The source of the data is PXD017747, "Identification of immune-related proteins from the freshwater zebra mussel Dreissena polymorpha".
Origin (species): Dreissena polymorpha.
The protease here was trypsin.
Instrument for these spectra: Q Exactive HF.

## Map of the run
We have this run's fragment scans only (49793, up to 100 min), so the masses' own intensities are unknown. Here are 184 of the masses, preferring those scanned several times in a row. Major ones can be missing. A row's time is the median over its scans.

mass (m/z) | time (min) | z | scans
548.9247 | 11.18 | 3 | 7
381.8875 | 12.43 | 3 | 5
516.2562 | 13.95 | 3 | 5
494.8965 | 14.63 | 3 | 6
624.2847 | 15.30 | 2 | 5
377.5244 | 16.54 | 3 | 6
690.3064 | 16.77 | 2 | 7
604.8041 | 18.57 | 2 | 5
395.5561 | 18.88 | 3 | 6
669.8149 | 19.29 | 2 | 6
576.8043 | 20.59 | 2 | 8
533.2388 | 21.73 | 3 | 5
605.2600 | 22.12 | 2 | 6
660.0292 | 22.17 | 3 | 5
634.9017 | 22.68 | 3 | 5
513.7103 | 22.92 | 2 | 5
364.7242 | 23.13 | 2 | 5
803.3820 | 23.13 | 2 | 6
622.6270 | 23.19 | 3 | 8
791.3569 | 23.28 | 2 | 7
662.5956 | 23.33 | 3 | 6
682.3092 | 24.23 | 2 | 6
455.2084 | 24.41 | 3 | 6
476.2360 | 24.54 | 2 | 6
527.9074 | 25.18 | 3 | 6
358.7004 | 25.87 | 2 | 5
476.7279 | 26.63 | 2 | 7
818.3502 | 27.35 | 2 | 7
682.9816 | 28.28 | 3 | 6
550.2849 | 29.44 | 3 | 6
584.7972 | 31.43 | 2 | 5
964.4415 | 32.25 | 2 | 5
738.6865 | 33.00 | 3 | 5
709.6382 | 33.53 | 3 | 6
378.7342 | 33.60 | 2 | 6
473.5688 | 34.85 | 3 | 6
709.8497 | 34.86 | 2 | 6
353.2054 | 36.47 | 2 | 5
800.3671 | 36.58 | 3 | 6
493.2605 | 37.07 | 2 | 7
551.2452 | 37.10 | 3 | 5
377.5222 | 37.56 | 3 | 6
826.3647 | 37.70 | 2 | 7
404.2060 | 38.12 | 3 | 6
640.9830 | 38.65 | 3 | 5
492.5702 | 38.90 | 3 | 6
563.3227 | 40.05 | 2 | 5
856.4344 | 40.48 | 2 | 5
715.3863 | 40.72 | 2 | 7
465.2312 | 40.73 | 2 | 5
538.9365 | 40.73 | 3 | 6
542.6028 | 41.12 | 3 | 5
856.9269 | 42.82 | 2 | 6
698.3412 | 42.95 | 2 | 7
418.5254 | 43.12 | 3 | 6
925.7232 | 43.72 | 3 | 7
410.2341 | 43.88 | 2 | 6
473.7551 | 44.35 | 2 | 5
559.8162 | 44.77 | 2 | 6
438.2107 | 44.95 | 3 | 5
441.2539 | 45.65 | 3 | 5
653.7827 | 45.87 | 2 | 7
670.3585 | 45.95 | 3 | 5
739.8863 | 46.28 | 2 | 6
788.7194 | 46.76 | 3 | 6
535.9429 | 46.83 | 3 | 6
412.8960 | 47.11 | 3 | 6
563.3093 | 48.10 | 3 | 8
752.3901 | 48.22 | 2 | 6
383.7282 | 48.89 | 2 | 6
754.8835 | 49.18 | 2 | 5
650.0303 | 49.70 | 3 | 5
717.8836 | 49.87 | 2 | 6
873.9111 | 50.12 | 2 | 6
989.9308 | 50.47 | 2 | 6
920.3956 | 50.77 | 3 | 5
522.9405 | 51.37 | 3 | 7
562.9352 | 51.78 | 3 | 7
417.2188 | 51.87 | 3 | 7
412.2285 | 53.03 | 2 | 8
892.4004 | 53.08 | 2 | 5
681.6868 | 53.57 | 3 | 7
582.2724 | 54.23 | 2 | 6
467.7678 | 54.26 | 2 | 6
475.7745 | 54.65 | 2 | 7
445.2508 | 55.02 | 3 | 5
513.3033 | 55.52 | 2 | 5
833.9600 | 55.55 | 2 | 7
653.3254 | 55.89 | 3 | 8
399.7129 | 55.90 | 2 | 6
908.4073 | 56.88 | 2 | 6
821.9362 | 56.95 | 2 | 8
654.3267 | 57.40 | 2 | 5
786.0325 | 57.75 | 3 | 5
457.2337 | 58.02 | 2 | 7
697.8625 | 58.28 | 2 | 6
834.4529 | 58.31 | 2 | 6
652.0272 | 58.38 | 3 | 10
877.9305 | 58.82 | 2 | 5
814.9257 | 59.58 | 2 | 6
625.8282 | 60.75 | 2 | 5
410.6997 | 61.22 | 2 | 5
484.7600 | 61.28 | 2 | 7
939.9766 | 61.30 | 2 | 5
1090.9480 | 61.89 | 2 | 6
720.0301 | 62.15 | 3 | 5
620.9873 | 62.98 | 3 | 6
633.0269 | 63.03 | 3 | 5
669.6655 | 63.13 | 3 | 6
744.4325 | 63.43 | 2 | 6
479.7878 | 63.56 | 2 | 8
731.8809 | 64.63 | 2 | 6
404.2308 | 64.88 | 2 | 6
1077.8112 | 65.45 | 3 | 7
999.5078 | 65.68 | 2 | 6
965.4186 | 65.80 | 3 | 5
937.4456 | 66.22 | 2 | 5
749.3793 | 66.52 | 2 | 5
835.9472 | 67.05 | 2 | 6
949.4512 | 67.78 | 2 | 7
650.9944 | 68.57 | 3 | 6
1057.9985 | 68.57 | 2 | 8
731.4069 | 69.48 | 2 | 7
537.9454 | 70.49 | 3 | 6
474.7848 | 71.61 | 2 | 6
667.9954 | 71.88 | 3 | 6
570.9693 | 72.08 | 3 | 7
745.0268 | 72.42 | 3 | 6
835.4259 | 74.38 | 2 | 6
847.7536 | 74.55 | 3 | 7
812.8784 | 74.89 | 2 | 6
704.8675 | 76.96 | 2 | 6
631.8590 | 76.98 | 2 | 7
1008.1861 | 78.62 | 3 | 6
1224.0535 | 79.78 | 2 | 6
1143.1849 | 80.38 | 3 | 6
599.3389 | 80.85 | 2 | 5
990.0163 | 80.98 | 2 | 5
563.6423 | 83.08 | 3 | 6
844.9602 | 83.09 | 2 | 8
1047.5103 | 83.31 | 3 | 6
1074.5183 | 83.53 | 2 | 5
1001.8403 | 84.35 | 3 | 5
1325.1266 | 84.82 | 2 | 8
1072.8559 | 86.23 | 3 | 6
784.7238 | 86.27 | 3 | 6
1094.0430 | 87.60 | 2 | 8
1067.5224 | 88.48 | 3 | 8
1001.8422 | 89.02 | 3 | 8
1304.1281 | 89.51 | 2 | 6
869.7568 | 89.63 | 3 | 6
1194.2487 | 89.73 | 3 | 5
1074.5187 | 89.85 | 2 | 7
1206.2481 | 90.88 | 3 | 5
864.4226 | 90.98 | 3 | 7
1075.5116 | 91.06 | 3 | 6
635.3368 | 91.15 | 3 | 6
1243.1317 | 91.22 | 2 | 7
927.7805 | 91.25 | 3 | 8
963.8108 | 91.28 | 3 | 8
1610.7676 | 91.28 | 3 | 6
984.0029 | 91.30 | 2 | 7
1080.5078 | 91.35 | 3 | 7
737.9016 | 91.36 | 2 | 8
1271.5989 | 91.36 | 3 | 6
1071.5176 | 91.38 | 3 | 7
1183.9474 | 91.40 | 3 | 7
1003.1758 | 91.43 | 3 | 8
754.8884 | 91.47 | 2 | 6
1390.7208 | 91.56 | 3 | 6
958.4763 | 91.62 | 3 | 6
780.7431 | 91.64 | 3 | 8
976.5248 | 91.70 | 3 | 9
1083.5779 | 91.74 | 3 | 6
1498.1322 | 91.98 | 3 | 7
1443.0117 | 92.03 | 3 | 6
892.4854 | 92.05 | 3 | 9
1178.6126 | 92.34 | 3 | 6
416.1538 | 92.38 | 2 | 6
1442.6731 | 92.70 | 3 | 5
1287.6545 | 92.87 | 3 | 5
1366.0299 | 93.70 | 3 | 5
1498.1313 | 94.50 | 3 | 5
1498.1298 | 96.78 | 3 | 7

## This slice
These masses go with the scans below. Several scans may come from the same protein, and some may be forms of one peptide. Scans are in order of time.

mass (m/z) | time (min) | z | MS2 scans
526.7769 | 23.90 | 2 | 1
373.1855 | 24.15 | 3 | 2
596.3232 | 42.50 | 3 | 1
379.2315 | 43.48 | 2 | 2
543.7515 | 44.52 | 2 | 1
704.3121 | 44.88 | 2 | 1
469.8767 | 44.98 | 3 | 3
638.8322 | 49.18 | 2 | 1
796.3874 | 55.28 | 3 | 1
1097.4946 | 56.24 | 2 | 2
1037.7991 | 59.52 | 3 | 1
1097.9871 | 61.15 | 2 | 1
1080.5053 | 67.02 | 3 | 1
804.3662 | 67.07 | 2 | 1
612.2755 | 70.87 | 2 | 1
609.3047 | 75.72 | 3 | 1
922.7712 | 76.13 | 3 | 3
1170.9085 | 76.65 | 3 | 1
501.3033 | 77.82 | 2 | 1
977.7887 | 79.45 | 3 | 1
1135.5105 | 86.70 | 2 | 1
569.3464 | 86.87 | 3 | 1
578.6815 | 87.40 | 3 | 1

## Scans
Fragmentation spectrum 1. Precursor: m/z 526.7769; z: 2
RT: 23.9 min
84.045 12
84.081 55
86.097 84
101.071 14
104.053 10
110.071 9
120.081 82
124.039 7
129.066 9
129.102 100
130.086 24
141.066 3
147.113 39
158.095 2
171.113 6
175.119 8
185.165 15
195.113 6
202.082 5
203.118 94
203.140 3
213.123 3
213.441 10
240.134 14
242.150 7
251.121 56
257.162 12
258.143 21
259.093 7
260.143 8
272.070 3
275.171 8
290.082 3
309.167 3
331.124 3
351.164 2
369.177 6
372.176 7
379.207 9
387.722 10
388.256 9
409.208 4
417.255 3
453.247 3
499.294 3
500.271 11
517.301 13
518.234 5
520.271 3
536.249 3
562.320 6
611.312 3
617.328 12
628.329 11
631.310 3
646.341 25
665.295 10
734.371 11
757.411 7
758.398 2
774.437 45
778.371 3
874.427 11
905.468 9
What it could be:
- FMKEEIQK | secure
Explained peaks:
84.045  immonium E-H2O
84.081  immonium K-NH3
86.097  immonium L/I
101.071  immonium Q
104.053  immonium M
120.081  immonium F
129.102  y(1)-H2O
130.086  y(1)-NH3
147.113  y(1)
242.150  internal IQ
251.121  a(2)
257.162  y(2)-H2O
258.143  y(2)-NH3
259.093  internal EE
260.143  internal MK
275.171  y(2)
372.176  internal EEI
379.207  y(6)-NH3^2+
387.722  y(6)^2+
388.256  y(3)
453.247  y(7)^2+
499.294  y(4)-H2O
500.271  y(4)-NH3
517.301  y(4)
536.249  b(4)
628.329  y(5)-H2O
646.341  y(5)
665.295  b(5)
757.411  y(6)-NH3
774.437  y(6)
778.371  b(6)
905.468  y(7)

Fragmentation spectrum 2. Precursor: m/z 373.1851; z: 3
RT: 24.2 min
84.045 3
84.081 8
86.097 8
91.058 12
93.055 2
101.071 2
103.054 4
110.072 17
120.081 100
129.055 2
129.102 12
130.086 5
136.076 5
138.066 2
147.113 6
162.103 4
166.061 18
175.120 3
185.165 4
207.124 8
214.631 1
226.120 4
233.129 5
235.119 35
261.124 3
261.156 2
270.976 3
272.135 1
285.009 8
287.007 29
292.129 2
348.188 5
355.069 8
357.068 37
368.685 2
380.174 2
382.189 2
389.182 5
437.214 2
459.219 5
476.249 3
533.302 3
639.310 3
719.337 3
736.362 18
What it could be:
- FPHPYQSNK | secure
Explained peaks:
84.045  immonium Q-NH3
84.081  immonium K-NH3
101.071  immonium Q
110.072  immonium H
120.081  immonium F
129.102  y(1)-H2O
130.086  y(1)-NH3
136.076  immonium Y
147.113  y(1)
207.124  internal PH-CO
233.129  internal PY-CO
235.119  internal PH
261.124  internal PY
261.156  y(2)
292.129  internal YQ
348.188  y(3)
368.685  y(6)^2+
382.189  b(3)
389.182  internal PYQ
437.214  y(7)^2+
459.219  y(4)-NH3
476.249  y(4)
639.310  y(5)
719.337  y(6)-NH3
736.362  y(6)

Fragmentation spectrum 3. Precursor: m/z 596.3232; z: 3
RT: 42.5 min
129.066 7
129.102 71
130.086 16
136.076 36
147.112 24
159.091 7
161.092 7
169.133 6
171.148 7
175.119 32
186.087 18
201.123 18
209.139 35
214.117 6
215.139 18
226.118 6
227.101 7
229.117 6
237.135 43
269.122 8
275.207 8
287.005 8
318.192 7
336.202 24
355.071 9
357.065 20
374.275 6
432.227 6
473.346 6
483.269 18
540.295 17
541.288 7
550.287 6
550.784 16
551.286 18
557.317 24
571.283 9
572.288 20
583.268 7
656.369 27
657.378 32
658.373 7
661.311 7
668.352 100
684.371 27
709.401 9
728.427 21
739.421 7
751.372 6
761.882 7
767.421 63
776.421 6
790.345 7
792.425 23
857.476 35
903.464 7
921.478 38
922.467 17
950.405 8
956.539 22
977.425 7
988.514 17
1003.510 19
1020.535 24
What it could be:
- HVVFGQVVEGM(+15.99)DVVKK | secure
Explained peaks:
129.102  y(1)-H2O
130.086  y(1)-NH3
147.112  y(1)
186.087  internal GQ
201.123  internal VE-CO
209.139  a(2)
229.117  internal VE
237.135  b(2)
275.207  y(2)
318.192  b(3)-H2O
336.202  b(3)
374.275  y(3)
473.346  y(4)
483.269  b(4)
540.295  b(5)
668.352  b(6)
728.427  y(7)-CH4SO
739.421  a(7)
767.421  b(7)
792.425  y(7)
857.476  y(8)-CH4SO
903.464  y(8)-H2O
921.478  y(8)
956.539  y(9)-CH4SO
1003.510  y(9)-NH3
1020.535  y(9)

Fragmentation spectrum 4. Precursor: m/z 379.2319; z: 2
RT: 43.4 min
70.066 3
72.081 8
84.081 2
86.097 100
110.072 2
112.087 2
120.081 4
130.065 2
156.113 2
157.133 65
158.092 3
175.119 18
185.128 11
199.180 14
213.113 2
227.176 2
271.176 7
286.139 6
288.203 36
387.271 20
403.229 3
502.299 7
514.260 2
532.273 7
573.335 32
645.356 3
What it could be:
- AIADVIR | secure
Explained peaks:
72.081  immonium V
86.097  immonium L/I
112.087  immonium R-NH3
157.133  a(2)
158.092  y(1)-NH3
175.119  y(1)
185.128  b(2)
271.176  y(2)-NH3
286.139  internal ADV
288.203  y(2)
387.271  y(3)
502.299  y(4)
573.335  y(5)

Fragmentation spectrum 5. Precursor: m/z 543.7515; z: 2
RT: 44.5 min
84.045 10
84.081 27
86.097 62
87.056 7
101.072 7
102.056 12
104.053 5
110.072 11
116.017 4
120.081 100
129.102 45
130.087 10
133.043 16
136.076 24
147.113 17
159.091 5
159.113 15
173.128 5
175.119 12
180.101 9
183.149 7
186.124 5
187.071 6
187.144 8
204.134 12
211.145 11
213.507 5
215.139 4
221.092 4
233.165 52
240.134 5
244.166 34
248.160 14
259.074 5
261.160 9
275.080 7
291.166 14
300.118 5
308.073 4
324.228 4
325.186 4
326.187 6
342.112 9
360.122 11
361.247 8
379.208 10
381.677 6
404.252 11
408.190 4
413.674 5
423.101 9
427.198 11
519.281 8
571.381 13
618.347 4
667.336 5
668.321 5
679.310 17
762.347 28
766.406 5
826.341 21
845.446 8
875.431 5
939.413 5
What it could be:
- FLM(+15.99)C(+57.02)DLSGK | secure
Explained peaks:
84.081  immonium K-NH3
86.097  immonium L/I
104.053  immonium M
120.081  immonium F
129.102  y(1)-H2O
130.087  y(1)-NH3
133.043  immonium C(cam)
147.113  y(1)
186.124  y(2)-H2O
204.134  y(2)
233.165  a(2)
261.160  b(2)
291.166  y(3)
308.073  internal M(+15.99)C(+57.02)
381.677  y(7)-CH4SO^2+
404.252  y(4)
408.190  b(3)
413.674  y(7)^2+
423.101  internal M(+15.99)C(+57.02)D
519.281  y(5)
679.310  y(6)
762.347  y(7)-CH4SO
826.341  y(7)
875.431  y(8)-CH4SO
939.413  y(8)

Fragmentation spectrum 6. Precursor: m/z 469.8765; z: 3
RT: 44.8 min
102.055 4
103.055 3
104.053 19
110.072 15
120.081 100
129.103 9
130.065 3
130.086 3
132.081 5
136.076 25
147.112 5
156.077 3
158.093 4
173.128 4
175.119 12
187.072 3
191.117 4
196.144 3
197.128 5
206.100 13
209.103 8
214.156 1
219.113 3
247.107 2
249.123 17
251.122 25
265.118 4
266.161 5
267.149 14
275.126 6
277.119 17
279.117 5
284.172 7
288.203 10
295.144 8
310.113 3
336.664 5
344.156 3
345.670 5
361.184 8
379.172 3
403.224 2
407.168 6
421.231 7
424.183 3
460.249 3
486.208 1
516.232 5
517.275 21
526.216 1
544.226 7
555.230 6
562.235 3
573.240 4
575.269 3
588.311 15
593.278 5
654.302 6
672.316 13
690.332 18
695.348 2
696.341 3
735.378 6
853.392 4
What it could be:
- MFFEYPGDHHK | secure
Explained peaks:
102.055  immonium E
104.053  immonium M
110.072  immonium H
120.081  immonium F
129.103  y(1)-H2O
130.086  y(1)-NH3
136.076  immonium Y
147.112  y(1)
249.123  internal FE-CO
251.122  a(2)
266.161  y(2)-H2O
267.149  y(2)-NH3
275.126  internal HH
277.119  internal FE
279.117  b(2)
284.172  y(2)
295.144  internal FF
310.113  internal GDH
336.664  y(6)-H2O^2+
345.670  y(6)^2+
407.168  internal PGDH
421.231  y(3)
424.183  internal FFE
544.226  internal PGDHH
555.230  b(4)
575.269  y(5)-H2O
593.278  y(5)
672.316  y(6)-H2O
690.332  y(6)
853.392  y(7)

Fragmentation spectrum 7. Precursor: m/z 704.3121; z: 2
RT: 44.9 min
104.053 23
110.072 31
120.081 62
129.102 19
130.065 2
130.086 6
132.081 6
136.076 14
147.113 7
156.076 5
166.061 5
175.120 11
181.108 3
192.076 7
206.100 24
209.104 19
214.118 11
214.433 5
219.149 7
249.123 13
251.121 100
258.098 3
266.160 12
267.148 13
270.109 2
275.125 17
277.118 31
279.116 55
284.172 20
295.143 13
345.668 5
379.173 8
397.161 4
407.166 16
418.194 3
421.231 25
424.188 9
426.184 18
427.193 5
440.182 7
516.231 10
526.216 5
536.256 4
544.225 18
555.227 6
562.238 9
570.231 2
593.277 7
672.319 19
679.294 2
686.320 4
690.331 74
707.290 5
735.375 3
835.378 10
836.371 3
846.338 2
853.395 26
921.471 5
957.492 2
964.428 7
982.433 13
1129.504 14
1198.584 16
The same neutral mass as scan 6, at another charge and at about the same time. Recurring here: scan 6's b(4), y(1), y(2), y(3), y(5), y(6), y(6)^2+ and y(7).
What it could be:
- MFFEYPGDHHK | secure
Explained peaks:
104.053  immonium M
110.072  immonium H
120.081  immonium F
129.102  y(1)-H2O
130.086  y(1)-NH3
136.076  immonium Y
147.113  y(1)
249.123  internal FE-CO
251.121  a(2)
266.160  y(2)-H2O
267.148  y(2)-NH3
270.109  internal PGD
275.125  internal HH
277.118  internal FE
279.116  b(2)
284.172  y(2)
295.143  internal FF
345.668  y(6)^2+
407.166  internal PGDH
418.194  y(7)-H2O^2+
421.231  y(3)
424.188  internal FFE
426.184  b(3)
440.182  internal FEY
536.256  y(4)
544.225  internal PGDHH
555.227  b(4)
593.277  y(5)
672.319  y(6)-H2O
690.331  y(6)
835.378  y(7)-H2O
836.371  y(7)-NH3
853.395  y(7)
964.428  y(8)-H2O
982.433  y(8)
1129.504  y(9)

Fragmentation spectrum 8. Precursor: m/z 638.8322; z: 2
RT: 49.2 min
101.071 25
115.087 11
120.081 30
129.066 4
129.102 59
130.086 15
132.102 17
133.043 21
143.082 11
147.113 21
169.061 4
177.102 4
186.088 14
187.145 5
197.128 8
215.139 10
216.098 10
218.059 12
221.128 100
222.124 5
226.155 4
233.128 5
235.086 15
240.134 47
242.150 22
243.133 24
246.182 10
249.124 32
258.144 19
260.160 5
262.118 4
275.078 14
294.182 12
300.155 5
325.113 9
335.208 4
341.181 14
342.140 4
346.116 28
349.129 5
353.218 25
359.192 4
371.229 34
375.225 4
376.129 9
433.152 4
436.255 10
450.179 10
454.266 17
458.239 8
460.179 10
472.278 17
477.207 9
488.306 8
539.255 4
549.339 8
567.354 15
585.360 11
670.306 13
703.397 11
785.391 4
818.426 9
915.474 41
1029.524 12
What it could be:
- EKITITNC(+57.02)GQL | secure
Explained peaks:
101.071  immonium Q
132.102  y(1)
133.043  immonium C(cam)
240.134  b(2)-H2O
242.150  y(2)-H2O
243.133  y(2)-NH3
258.144  b(2)
260.160  y(2)
300.155  y(3)-NH3
346.116  internal C(+57.02)GQ
353.218  b(3)-H2O
371.229  b(3)
376.129  internal TNC(+57.02)
433.152  internal TNC(+57.02)G
454.266  b(4)-H2O
472.278  b(4)
477.207  y(4)
567.354  b(5)-H2O
585.360  b(5)
Another precursor seems to contribute: TFNPDTNLEVK (2+), giving y(1) 147.113, y(2) 246.182, b(2) 249.124, y(3) 375.225, y(4) 488.306, y(6) 703.397, y(7) 818.426, y(8) 915.474, y(9) 1029.524

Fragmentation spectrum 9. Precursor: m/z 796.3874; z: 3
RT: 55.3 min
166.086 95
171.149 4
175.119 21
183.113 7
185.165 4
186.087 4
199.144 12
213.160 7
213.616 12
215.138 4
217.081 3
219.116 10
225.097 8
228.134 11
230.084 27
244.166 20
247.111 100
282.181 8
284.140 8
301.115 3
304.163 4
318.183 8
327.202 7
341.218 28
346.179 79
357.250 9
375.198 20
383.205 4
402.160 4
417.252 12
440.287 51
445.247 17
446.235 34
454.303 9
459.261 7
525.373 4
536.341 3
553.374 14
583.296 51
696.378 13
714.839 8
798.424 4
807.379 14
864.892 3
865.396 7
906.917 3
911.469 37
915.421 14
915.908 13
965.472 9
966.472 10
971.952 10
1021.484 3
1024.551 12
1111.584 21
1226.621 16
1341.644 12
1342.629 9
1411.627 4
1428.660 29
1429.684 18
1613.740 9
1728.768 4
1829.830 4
What it could be:
- VM(+15.99)VVITDGQSDDSINTLHAAER | secure
Explained peaks:
171.149  internal VV-CO
175.119  y(1)
183.113  b(2)-CH4SO
185.165  internal VI-CO
186.087  internal GQ
199.144  internal VV
213.160  internal VI
215.138  internal IT
217.081  internal TD
219.116  a(2)
228.134  internal IN
247.111  b(2)
282.181  b(3)-CH4SO
301.115  internal DGQ
304.163  y(2)
318.183  a(3)
346.179  b(3)
375.198  y(3)
402.160  internal TDGQ
417.252  a(4)
445.247  b(4)
446.235  y(4)
459.261  internal M(+15.99)VVI
583.296  y(5)
696.378  y(6)
714.839  y(13)^2+
807.379  y(15)^2+
864.892  y(16)^2+
911.469  y(8)
915.421  y(17)^2+
971.952  y(18)^2+
1021.484  y(19)^2+
1024.551  y(9)
1111.584  y(10)
1226.621  y(11)
1341.644  y(12)
1411.627  y(13)-NH3
1428.660  y(13)
1613.740  y(15)
1728.768  y(16)
1829.830  y(17)

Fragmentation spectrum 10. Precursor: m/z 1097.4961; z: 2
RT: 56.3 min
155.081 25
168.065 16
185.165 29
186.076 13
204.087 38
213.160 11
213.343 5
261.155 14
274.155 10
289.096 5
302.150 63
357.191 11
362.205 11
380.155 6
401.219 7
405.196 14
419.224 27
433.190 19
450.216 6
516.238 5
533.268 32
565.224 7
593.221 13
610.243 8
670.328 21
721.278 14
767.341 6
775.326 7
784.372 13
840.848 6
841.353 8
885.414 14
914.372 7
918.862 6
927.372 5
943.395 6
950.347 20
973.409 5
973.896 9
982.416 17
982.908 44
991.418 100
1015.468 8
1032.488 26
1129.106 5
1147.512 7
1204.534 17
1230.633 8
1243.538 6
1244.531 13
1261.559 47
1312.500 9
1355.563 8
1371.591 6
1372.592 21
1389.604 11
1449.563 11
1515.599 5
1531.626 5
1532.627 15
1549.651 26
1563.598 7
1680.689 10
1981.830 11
What it could be:
- VIPGFMC(+57.02)QGGDFTNHNGTGGK | secure
Explained peaks:
155.081  internal PG
185.165  a(2)
213.160  b(2)
261.155  y(3)
289.096  internal C(+57.02)Q
302.150  internal PGF
362.205  y(4)
401.219  y(5)-H2O
419.224  y(5)
433.190  internal PGFM
516.238  y(6)-NH3
533.268  y(6)
593.221  internal PGFMC(+57.02)
670.328  y(7)
721.278  internal PGFMC(+57.02)Q
767.341  y(8)-NH3
775.326  y(15)^2+
784.372  y(8)
840.848  y(16)^2+
841.353  y(16)^2+ 13C
885.414  y(9)
914.372  y(17)^2+
982.416  y(19)-H2O^2+
982.908  y(19)-NH3^2+
991.418  y(19)^2+
1015.468  y(10)-NH3
1032.488  y(10)
1147.512  y(11)
1204.534  y(12)
1243.538  y(13)-H2O
1244.531  y(13)-NH3
1261.559  y(13)
1371.591  y(14)-H2O
1372.592  y(14)-NH3
1389.604  y(14)
1531.626  y(15)-H2O
1532.627  y(15)-NH3
1549.651  y(15)
1680.689  y(16)
1981.830  y(19)

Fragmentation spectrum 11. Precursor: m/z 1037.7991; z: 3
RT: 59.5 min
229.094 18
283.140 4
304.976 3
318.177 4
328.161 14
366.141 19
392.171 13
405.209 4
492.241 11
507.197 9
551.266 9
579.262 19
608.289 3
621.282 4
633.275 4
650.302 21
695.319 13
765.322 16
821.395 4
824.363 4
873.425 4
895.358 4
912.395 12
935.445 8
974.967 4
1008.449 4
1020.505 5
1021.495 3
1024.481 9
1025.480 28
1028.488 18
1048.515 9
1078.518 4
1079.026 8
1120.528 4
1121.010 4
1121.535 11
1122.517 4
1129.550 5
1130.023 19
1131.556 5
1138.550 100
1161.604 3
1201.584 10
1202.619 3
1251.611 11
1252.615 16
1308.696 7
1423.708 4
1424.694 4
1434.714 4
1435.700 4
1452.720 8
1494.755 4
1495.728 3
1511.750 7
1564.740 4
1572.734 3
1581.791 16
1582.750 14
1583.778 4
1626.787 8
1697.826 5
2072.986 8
What it could be: unidentified

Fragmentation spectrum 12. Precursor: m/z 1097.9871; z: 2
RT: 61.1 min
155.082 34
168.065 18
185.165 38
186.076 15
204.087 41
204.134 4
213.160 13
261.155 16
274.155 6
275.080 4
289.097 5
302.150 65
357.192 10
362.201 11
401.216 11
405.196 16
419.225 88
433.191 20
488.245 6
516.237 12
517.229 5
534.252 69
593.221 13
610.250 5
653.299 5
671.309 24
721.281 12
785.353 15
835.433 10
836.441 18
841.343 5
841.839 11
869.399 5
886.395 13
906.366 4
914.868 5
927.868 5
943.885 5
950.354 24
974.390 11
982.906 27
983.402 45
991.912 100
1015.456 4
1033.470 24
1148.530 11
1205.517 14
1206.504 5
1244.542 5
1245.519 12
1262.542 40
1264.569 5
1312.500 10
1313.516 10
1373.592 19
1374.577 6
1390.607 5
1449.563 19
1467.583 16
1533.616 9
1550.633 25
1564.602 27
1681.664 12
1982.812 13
Against scan 10, the neutral mass is about 0.98 Da heavier. Shared peaks include that scan's b(2), y(3), y(4) and y(5). Moved by the same mass: scan 10's y(6) to 534.252, y(7) to 671.309, y(8) to 785.353, y(9) to 886.395, y(10) to 1033.470.
What it could be:
- VIPGFMC(+57.02)QGGDFTNHN(+0.98)GTGGK | secure
Explained peaks:
155.082  internal PG
185.165  a(2)
204.134  y(2)
213.160  b(2)
261.155  y(3)
289.097  internal C(+57.02)Q
302.150  internal PGF
362.201  y(4)
401.216  y(5)-H2O
419.225  y(5)
433.191  internal PGFM
516.237  y(6)-H2O
534.252  y(6)
593.221  internal PGFMC(+57.02)
653.299  y(7)-H2O
671.309  y(7)
721.281  internal PGFMC(+57.02)Q
785.353  y(8)
841.343  y(16)^2+
886.395  y(9)
906.366  y(17)-NH3^2+
914.868  y(17)^2+
982.906  y(19)-H2O^2+
983.402  y(19)-NH3^2+
991.912  y(19)^2+
1015.456  y(10)-H2O
1033.470  y(10)
1205.517  y(12)
1244.542  y(13)-H2O
1245.519  y(13)-NH3
1262.542  y(13)
1390.607  y(14)
1533.616  y(15)-NH3
1550.633  y(15)
1681.664  y(16)
1982.812  y(19)

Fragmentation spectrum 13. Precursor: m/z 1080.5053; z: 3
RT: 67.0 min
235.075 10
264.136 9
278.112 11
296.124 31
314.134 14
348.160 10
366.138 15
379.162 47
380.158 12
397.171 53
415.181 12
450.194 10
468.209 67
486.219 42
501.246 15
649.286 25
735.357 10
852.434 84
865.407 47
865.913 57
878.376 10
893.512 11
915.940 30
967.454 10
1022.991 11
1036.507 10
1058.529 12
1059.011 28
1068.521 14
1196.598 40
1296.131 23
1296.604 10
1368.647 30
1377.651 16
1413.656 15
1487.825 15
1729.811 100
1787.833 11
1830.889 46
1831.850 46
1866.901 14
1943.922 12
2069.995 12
What it could be:
- DPTTAYSNC(+57.02)IATITPYTGDKTDHTIYYR selected as M+1 | favoured
- DPTTAYSN(+0.98)C(+57.02)IATITPYTGDKTDHTIYYR | outside chance
Deamidation and a 13C precursor both add about 1 Da.
Explained peaks (top candidate):
296.124  b(3)-H2O
314.134  b(3)
397.171  b(4)-H2O
415.181  b(4)
468.209  b(5)-H2O
486.219  b(5)
501.246  y(3)
649.286  b(6)
735.357  y(12)^2+
852.434  y(6)
865.407  y(14)^2+
865.913  y(14)^2+ 13C
915.940  y(15)^2+
967.454  y(7)
1022.991  y(17)^2+
1058.529  y(18)^2+
1068.521  y(8)
1196.598  y(9)
1368.647  y(11)
1729.811  y(14)
1830.889  y(15)
1943.922  y(16)

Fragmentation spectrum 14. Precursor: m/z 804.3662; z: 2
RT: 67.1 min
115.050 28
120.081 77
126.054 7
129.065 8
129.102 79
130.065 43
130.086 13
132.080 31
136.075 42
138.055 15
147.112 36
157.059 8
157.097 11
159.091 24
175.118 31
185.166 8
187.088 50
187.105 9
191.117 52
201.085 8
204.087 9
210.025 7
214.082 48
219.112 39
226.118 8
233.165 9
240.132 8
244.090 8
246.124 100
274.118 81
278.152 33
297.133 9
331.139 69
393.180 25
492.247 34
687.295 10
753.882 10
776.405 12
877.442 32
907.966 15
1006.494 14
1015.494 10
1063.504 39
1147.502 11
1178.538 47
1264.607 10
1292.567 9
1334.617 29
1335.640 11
What it could be:
- SWGVDGETGNIVDMK | probable
Explained peaks:
129.102  y(1)-H2O
130.086  y(1)-NH3
147.112  y(1)
157.097  internal GV
159.091  immonium W
246.124  a(2)
274.118  b(2)
278.152  y(2)
331.139  b(3)
393.180  y(3)
492.247  y(4)
776.405  y(7)
877.442  y(8)
1006.494  y(9)
1063.504  y(10)
1178.538  y(11)
1334.617  y(13)

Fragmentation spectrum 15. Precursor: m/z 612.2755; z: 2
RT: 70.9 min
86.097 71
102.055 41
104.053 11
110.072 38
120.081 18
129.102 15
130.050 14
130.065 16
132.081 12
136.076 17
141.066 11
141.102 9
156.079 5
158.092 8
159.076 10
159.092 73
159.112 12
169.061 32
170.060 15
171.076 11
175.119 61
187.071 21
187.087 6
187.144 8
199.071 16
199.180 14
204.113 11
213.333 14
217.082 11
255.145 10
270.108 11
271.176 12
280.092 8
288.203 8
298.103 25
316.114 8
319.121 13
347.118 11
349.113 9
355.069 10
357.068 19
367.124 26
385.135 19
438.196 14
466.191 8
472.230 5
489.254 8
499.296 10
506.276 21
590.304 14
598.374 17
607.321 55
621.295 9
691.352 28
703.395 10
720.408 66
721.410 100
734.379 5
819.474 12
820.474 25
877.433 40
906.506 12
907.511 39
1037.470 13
What it could be:
- WC(+57.02)WTTWQR | secure
Explained peaks:
158.092  y(1)-NH3
159.092  immonium W
175.119  y(1)
319.121  a(2)
347.118  b(2)
472.230  y(3)-NH3
489.254  y(3)
590.304  y(4)
691.352  y(5)
877.433  y(6)
1037.470  y(7)
Another precursor seems to contribute: SVRYDLMGTTLVINPR (3+), giving y(4) 499.296, b(4) 506.276, b(5) 621.295, b(6) 734.379

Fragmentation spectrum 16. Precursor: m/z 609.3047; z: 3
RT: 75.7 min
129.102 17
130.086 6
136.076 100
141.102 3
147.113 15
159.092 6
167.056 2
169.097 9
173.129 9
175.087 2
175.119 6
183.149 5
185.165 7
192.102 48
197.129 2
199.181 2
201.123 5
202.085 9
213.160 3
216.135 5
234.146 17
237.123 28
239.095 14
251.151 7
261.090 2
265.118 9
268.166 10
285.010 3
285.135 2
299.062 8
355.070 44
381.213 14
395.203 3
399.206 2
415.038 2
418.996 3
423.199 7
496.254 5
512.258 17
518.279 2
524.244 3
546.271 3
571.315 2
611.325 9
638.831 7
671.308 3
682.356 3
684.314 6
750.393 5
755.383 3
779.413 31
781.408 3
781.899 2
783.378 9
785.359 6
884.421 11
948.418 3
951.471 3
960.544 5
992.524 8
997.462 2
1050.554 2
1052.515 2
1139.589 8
What it could be:
- YTGDLHFNVPAVMFSK | secure
Explained peaks:
129.102  y(1)-H2O
130.086  y(1)-NH3
136.076  immonium Y
141.102  internal PA-CO
147.113  y(1)
169.097  internal PA
197.129  internal VP
216.135  y(2)-H2O
234.146  y(2)
237.123  a(2)
251.151  internal LH
265.118  b(2)
268.166  internal VPA
285.135  internal HF
381.213  y(3)
399.206  internal PAVM
423.199  internal GDLH
512.258  y(4)
524.244  b(9)^2+
546.271  internal PAVMF
611.325  y(5)
638.831  y(11)^2+
682.356  y(6)
779.413  y(7)
781.408  y(14)^2+
948.418  b(8)
992.524  y(9)
1139.589  y(10)

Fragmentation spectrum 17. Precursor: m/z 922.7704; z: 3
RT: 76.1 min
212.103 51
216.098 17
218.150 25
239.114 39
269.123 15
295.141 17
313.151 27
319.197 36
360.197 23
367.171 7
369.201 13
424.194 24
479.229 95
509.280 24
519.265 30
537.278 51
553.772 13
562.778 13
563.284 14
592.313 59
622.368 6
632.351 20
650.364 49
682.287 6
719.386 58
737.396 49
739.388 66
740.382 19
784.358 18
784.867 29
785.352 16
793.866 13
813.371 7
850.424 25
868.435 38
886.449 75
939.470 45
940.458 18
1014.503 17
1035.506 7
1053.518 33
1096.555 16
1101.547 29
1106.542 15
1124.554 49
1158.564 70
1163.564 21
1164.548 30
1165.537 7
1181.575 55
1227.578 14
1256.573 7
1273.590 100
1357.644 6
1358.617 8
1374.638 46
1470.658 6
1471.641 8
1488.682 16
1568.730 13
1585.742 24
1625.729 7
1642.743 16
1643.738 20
What it could be:
- HTGAGILSMANAGPNTN(+0.98)GSQFFLC(+57.02)TAK | secure
Explained peaks:
212.103  internal PN
216.098  internal NT
218.150  y(2)
239.114  b(2)
269.123  internal GPN
295.141  internal PNT-H2O
313.151  internal PNT
319.197  y(3)
360.197  b(8)-H2O^2+
367.171  b(4)
369.201  b(8)^2+
424.194  b(5)
479.229  y(4)
509.280  a(6)
519.265  b(6)-H2O
537.278  b(6)
553.772  b(12)-H2O^2+
562.778  b(12)^2+
563.284  b(12)^2+ 13C
592.313  y(5)
622.368  a(7)
632.351  b(7)-H2O
650.364  b(7)
719.386  b(8)-H2O
737.396  b(8)
739.388  y(6)
784.358  y(14)-H2O^2+
784.867  y(14)-H2O^2+ 13C
813.371  y(15)-NH3^2+
850.424  b(9)-H2O
868.435  b(9)
886.449  y(7)
939.470  b(10)
1014.503  y(8)
1035.506  b(11)-H2O
1053.518  b(11)
1096.555  a(12)
1101.547  y(9)
1106.542  b(12)-H2O
1124.554  b(12)
1158.564  y(10)
1163.564  b(13)-H2O
1164.548  b(13)-NH3
1181.575  b(13)
1227.578  y(24)-NH3^2+
1256.573  y(11)-NH3
1273.590  y(11)
1374.638  y(12)
1470.658  y(13)-H2O
1471.641  y(13)-NH3
1488.682  y(13)
1585.742  y(14)
1625.729  y(15)-NH3
1642.743  y(15)
1643.738  y(15) 13C

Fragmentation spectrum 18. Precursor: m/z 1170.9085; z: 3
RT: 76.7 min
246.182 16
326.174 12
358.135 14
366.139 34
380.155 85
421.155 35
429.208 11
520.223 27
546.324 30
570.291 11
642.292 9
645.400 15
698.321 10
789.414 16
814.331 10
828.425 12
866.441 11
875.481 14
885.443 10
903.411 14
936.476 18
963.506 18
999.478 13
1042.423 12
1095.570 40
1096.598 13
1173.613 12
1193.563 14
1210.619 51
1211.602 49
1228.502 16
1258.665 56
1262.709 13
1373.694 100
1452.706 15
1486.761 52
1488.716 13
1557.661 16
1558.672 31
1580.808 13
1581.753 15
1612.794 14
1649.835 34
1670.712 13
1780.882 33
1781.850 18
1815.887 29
What it could be:
- ASGLKQNEGPIDPYC(+57.02)VMYLDSPAQTEVSNVVK selected as M+1 | probable
Explained peaks:
246.182  y(2)
326.174  internal PID
421.155  internal PYC(+57.02)
520.223  internal PYC(+57.02)V
546.324  y(5)
645.400  y(6)
814.331  internal PYC(+57.02)VMY
828.425  b(8)
875.481  y(8)
885.443  b(9)
1095.570  b(11)
1193.563  b(12)-NH3
1210.619  b(12)
1258.665  y(12)
1373.694  y(13)
1452.706  b(14)-H2O
1486.761  y(14)
1649.835  y(15)
1780.882  y(16)

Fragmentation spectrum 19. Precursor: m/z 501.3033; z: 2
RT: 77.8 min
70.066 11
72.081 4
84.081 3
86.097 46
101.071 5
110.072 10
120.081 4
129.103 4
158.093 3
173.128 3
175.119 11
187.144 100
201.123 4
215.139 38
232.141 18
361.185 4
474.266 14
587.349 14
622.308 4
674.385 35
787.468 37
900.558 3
What it could be:
- TLLSLIEGR | secure
Explained peaks:
86.097  immonium L/I
158.093  y(1)-NH3
173.128  internal LS-CO
175.119  y(1)
187.144  a(2)
201.123  internal LS
215.139  b(2)
232.141  y(2)
361.185  y(3)
474.266  y(4)
587.349  y(5)
674.385  y(6)
787.468  y(7)
900.558  y(8)

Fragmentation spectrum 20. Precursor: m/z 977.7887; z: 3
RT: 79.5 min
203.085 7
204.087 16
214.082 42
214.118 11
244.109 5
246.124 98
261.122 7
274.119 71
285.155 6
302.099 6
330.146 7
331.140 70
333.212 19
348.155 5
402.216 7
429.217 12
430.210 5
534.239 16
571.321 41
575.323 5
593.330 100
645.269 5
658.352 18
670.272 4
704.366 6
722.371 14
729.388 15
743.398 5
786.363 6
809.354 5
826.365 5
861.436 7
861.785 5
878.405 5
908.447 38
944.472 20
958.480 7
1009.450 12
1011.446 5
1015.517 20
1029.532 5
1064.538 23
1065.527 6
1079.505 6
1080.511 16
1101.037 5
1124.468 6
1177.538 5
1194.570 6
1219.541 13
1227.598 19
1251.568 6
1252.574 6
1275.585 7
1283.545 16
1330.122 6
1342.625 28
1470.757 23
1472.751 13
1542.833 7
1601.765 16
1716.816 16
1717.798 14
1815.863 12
Relative to scan 14, the neutral mass is about 1323.63 Da heavier. The peaks in common include that scan's b(2) and b(3). Shifted by that mass: that scan's y(2) to 1601.765 (y(13) here), y(3) to 1716.816 (y(14) here), y(4) to 1815.863 (y(15) here).
What it could be:
- SWGVDGETGNIVDMKDYGVWEPYSVK | secure
Explained peaks:
244.109  internal WG
246.124  a(2)
261.122  internal PY
274.119  b(2)
285.155  internal GNI
302.099  internal DGE
330.146  internal PYS-H2O
331.140  b(3)
333.212  y(3)
348.155  internal PYS
402.216  a(4)
430.210  b(4)
575.323  y(5)-H2O
593.330  y(5)
704.366  y(6)-H2O
722.371  y(6)
786.363  b(15)-H2O^2+
908.447  y(7)
1064.538  y(9)
1101.037  y(19)^2+
1227.598  y(10)
1251.568  y(22)^2+
1342.625  y(11)
1601.765  y(13)
1716.816  y(14)
1815.863  y(15)

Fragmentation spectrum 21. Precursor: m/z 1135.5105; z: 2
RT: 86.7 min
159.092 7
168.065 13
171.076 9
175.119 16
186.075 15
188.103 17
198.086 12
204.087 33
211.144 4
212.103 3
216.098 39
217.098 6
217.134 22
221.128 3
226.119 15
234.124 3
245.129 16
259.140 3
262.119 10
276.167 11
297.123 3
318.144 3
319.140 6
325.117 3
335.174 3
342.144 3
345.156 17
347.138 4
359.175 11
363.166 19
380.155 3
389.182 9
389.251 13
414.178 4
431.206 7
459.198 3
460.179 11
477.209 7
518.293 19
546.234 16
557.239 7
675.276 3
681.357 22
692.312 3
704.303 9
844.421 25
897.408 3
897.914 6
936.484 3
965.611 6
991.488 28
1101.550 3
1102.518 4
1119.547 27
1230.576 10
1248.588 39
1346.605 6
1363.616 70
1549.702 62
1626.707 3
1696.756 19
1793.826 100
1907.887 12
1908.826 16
What it could be:
- NTFNPFWDEQFYYEITR | secure
Explained peaks:
159.092  immonium W
175.119  y(1)
188.103  a(2)
198.086  b(2)-H2O
212.103  internal NP
216.098  b(2)
217.134  internal PF-CO
234.124  internal FN-CO
245.129  internal PF
259.140  y(2)-NH3
262.119  internal FN
276.167  y(2)
335.174  a(3)
345.156  b(3)-H2O
363.166  b(3)
389.251  y(3)
431.206  internal PFW
459.198  b(4)-H2O
460.179  b(4)-NH3
477.209  b(4)
518.293  y(4)
546.234  internal PFWD
557.239  b(5)-NH3
675.276  internal PFWDE
681.357  y(5)
704.303  b(6)-NH3
844.421  y(6)
897.408  y(13)^2+
897.914  y(13)^2+ 13C
991.488  y(7)
1102.518  y(8)-NH3
1119.547  y(8)
1230.576  y(9)-H2O
1248.588  y(9)
1363.616  y(10)
1549.702  y(11)
1696.756  y(12)
1793.826  y(13)

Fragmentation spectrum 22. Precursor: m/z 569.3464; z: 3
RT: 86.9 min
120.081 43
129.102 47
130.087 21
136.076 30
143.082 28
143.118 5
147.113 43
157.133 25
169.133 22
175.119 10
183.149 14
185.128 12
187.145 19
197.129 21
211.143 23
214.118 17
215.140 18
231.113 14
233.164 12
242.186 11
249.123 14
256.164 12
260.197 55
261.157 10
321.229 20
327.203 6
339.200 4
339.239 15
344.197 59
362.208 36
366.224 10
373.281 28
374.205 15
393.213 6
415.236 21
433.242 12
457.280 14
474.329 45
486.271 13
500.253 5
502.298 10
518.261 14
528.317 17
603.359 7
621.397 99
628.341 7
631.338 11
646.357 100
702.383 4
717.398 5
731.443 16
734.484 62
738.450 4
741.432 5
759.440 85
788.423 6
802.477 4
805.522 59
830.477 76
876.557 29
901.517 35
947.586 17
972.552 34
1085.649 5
What it could be:
- KPLYSGIAAALFTILK | secure
Explained peaks:
120.081  immonium F
129.102  y(1)-H2O
130.087  y(1)-NH3
136.076  immonium Y
143.082  internal AA
147.113  y(1)
157.133  internal IA-CO
183.149  internal PL-CO
185.128  internal IA
187.145  y(3)^2+
197.129  internal TI-H2O
211.143  internal PL
214.118  internal AAA
215.140  internal TI
231.113  internal FT-H2O
242.186  y(2)-H2O
249.123  internal FT
256.164  internal IAA
260.197  y(2)
321.229  b(3)-H2O
327.203  internal IAAA
339.239  b(3)
344.197  internal LFT-H2O
362.208  internal LFT
373.281  y(3)
374.205  internal PLY
433.242  internal ALFT
474.329  y(4)
502.298  b(4)
518.261  internal PLYSG
621.397  y(5)
628.341  b(6)-H2O
646.357  b(6)
731.443  a(7)
734.484  y(6)
741.432  b(7)-H2O
759.440  b(7)
805.522  y(7)
830.477  b(8)
876.557  y(8)
901.517  b(9)
947.586  y(9)
972.552  b(10)

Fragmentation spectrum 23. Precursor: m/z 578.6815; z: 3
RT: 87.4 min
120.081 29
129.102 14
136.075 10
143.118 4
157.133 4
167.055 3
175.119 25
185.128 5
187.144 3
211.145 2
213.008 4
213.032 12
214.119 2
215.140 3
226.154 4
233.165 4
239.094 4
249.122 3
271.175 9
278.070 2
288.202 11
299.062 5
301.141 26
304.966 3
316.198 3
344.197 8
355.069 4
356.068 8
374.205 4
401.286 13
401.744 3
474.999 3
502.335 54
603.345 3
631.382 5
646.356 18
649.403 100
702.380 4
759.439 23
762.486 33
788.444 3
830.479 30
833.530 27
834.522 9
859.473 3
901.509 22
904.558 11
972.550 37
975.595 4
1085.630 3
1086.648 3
Compared with scan 22, the neutral mass is about 28.01 Da heavier. Recurring here: that scan's b(6), b(7), b(8), b(9), b(10) and y(3)^2+. Shifted by that mass: that scan's y(5) to 649.403, y(6) to 762.486, y(7) to 833.530, y(8) to 904.558, y(9) to 975.595.
What it could be:
- KPLYSGIAAALFT(+27.99)ILK | probable
Explained peaks:
120.081  immonium F
129.102  y(1)-H2O
136.075  immonium Y
157.133  internal IA-CO
185.128  internal IA
187.144  y(3)^2+
211.145  internal PL
214.119  internal AAA
226.154  b(2)
316.198  y(5)-H2O^2+
374.205  internal PLY
631.382  y(5)-H2O
646.356  b(6)
649.403  y(5)
759.439  b(7)
762.486  y(6)
830.479  b(8)
833.530  y(7)
901.509  b(9)
904.558  y(8)
972.550  b(10)
975.595  y(9)
1085.630  b(11)

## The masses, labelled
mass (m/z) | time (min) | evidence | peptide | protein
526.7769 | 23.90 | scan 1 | FMKEEIQK | Uncharacterized protein (A0A9D4ERL0)
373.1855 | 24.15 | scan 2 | FPHPYQSNK | Uncharacterized protein (A0A9D4ERL0)
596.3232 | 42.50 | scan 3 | HVVFGQVVEGM(+15.99)DVVKK | Peptidyl-prolyl cis-trans isomerase (A0A9D4RLG6)
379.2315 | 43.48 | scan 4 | AIADVIR | T-complex protein 1 subunit gamma (A0A9D4K767)
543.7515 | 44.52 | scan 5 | FLM(+15.99)C(+57.02)DLSGK | Uncharacterized protein (A0A9D4ERL0)
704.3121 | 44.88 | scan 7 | MFFEYPGDHHK | Uncharacterized protein (A0A9D4ERL0)
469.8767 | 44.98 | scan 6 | MFFEYPGDHHK | Uncharacterized protein (A0A9D4ERL0)
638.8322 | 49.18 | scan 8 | EKITITNC(+57.02)GQL | Peptidyl-prolyl cis-trans isomerase (A0A9D4RLG6)
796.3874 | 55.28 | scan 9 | VM(+15.99)VVITDGQSDDSINTLHAAER | Uncharacterized protein (A0A9D4ERL0)
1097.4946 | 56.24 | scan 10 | VIPGFMC(+57.02)QGGDFTNHNGTGGK | Peptidyl-prolyl cis-trans isomerase (A0A9D4RLG6)
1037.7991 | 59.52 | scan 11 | unassigned | -
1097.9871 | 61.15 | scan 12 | VIPGFMC(+57.02)QGGDFTNHN(+0.98)GTGGK | Peptidyl-prolyl cis-trans isomerase (A0A9D4RLG6)
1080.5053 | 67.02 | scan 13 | DPTTAYSNC(+57.02)IATITPYTGDKTDHTIYYR selected as M+1 (uncertain) | Uncharacterized protein (A0A9D4ERL0)
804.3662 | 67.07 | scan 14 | SWGVDGETGNIVDMK | T-complex protein 1 subunit gamma (A0A9D4K767)
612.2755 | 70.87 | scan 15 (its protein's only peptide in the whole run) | WC(+57.02)WTTWQR | Uncharacterized protein (A0A9D4GXA6) (rests on one peptide)
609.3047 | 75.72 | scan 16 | YTGDLHFNVPAVMFSK | Carboxylic ester hydrolase (A0A9D4N4U1)
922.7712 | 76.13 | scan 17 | HTGAGILSMANAGPNTN(+0.98)GSQFFLC(+57.02)TAK | Peptidyl-prolyl cis-trans isomerase (A0A9D4RLG6)
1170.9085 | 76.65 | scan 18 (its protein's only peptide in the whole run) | ASGLKQNEGPIDPYC(+57.02)VMYLDSPAQTEVSNVVK selected as M+1 | C2 domain-containing protein (A0A9D4GZK6) (rests on one peptide)
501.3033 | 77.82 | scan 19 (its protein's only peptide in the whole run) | TLLSLIEGR | Annexin (A0A9D4EHH8) (rests on one peptide)
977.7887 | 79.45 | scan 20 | SWGVDGETGNIVDMKDYGVWEPYSVK | T-complex protein 1 subunit gamma (A0A9D4K767)
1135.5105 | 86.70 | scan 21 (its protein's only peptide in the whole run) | NTFNPFWDEQFYYEITR | C2 domain-containing protein (A0A9D4GZK6) (rests on one peptide)
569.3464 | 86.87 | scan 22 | KPLYSGIAAALFTILK | Uncharacterized protein (A0A9D4ERL0)
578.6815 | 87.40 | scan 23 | KPLYSGIAAALFT(+27.99)ILK | Uncharacterized protein (A0A9D4ERL0)

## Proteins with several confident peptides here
- Scans 1, 2, 5, 6, 7, 9, 13, 22 and 23: 7 peptides of Uncharacterized protein (DPMN_163179, A0A9D4ERL0). These scans cover residues 125-140, 292-313, 358-365, 453-480, 517-534 and 586-596 of its 724 residues.
- Scans 3, 8, 10, 12 and 17: 4 peptides of Peptidyl-prolyl cis-trans isomerase (DPMN_034982, A0A9D4RLG6). These scans cover residues 56-76, 92-118, 126-141 and 154-164 of its 164 residues.
- Scans 4, 14 and 20: 3 peptides of T-complex protein 1 subunit gamma (DPMN_107594, A0A9D4K767). These scans cover residues 31-37 and 477-502 of its 554 residues.
- Scans 18 and 21: 2 peptides of C2 domain-containing protein (DPMN_127761, A0A9D4GZK6). These scans cover residues 121-169 of its 512 residues.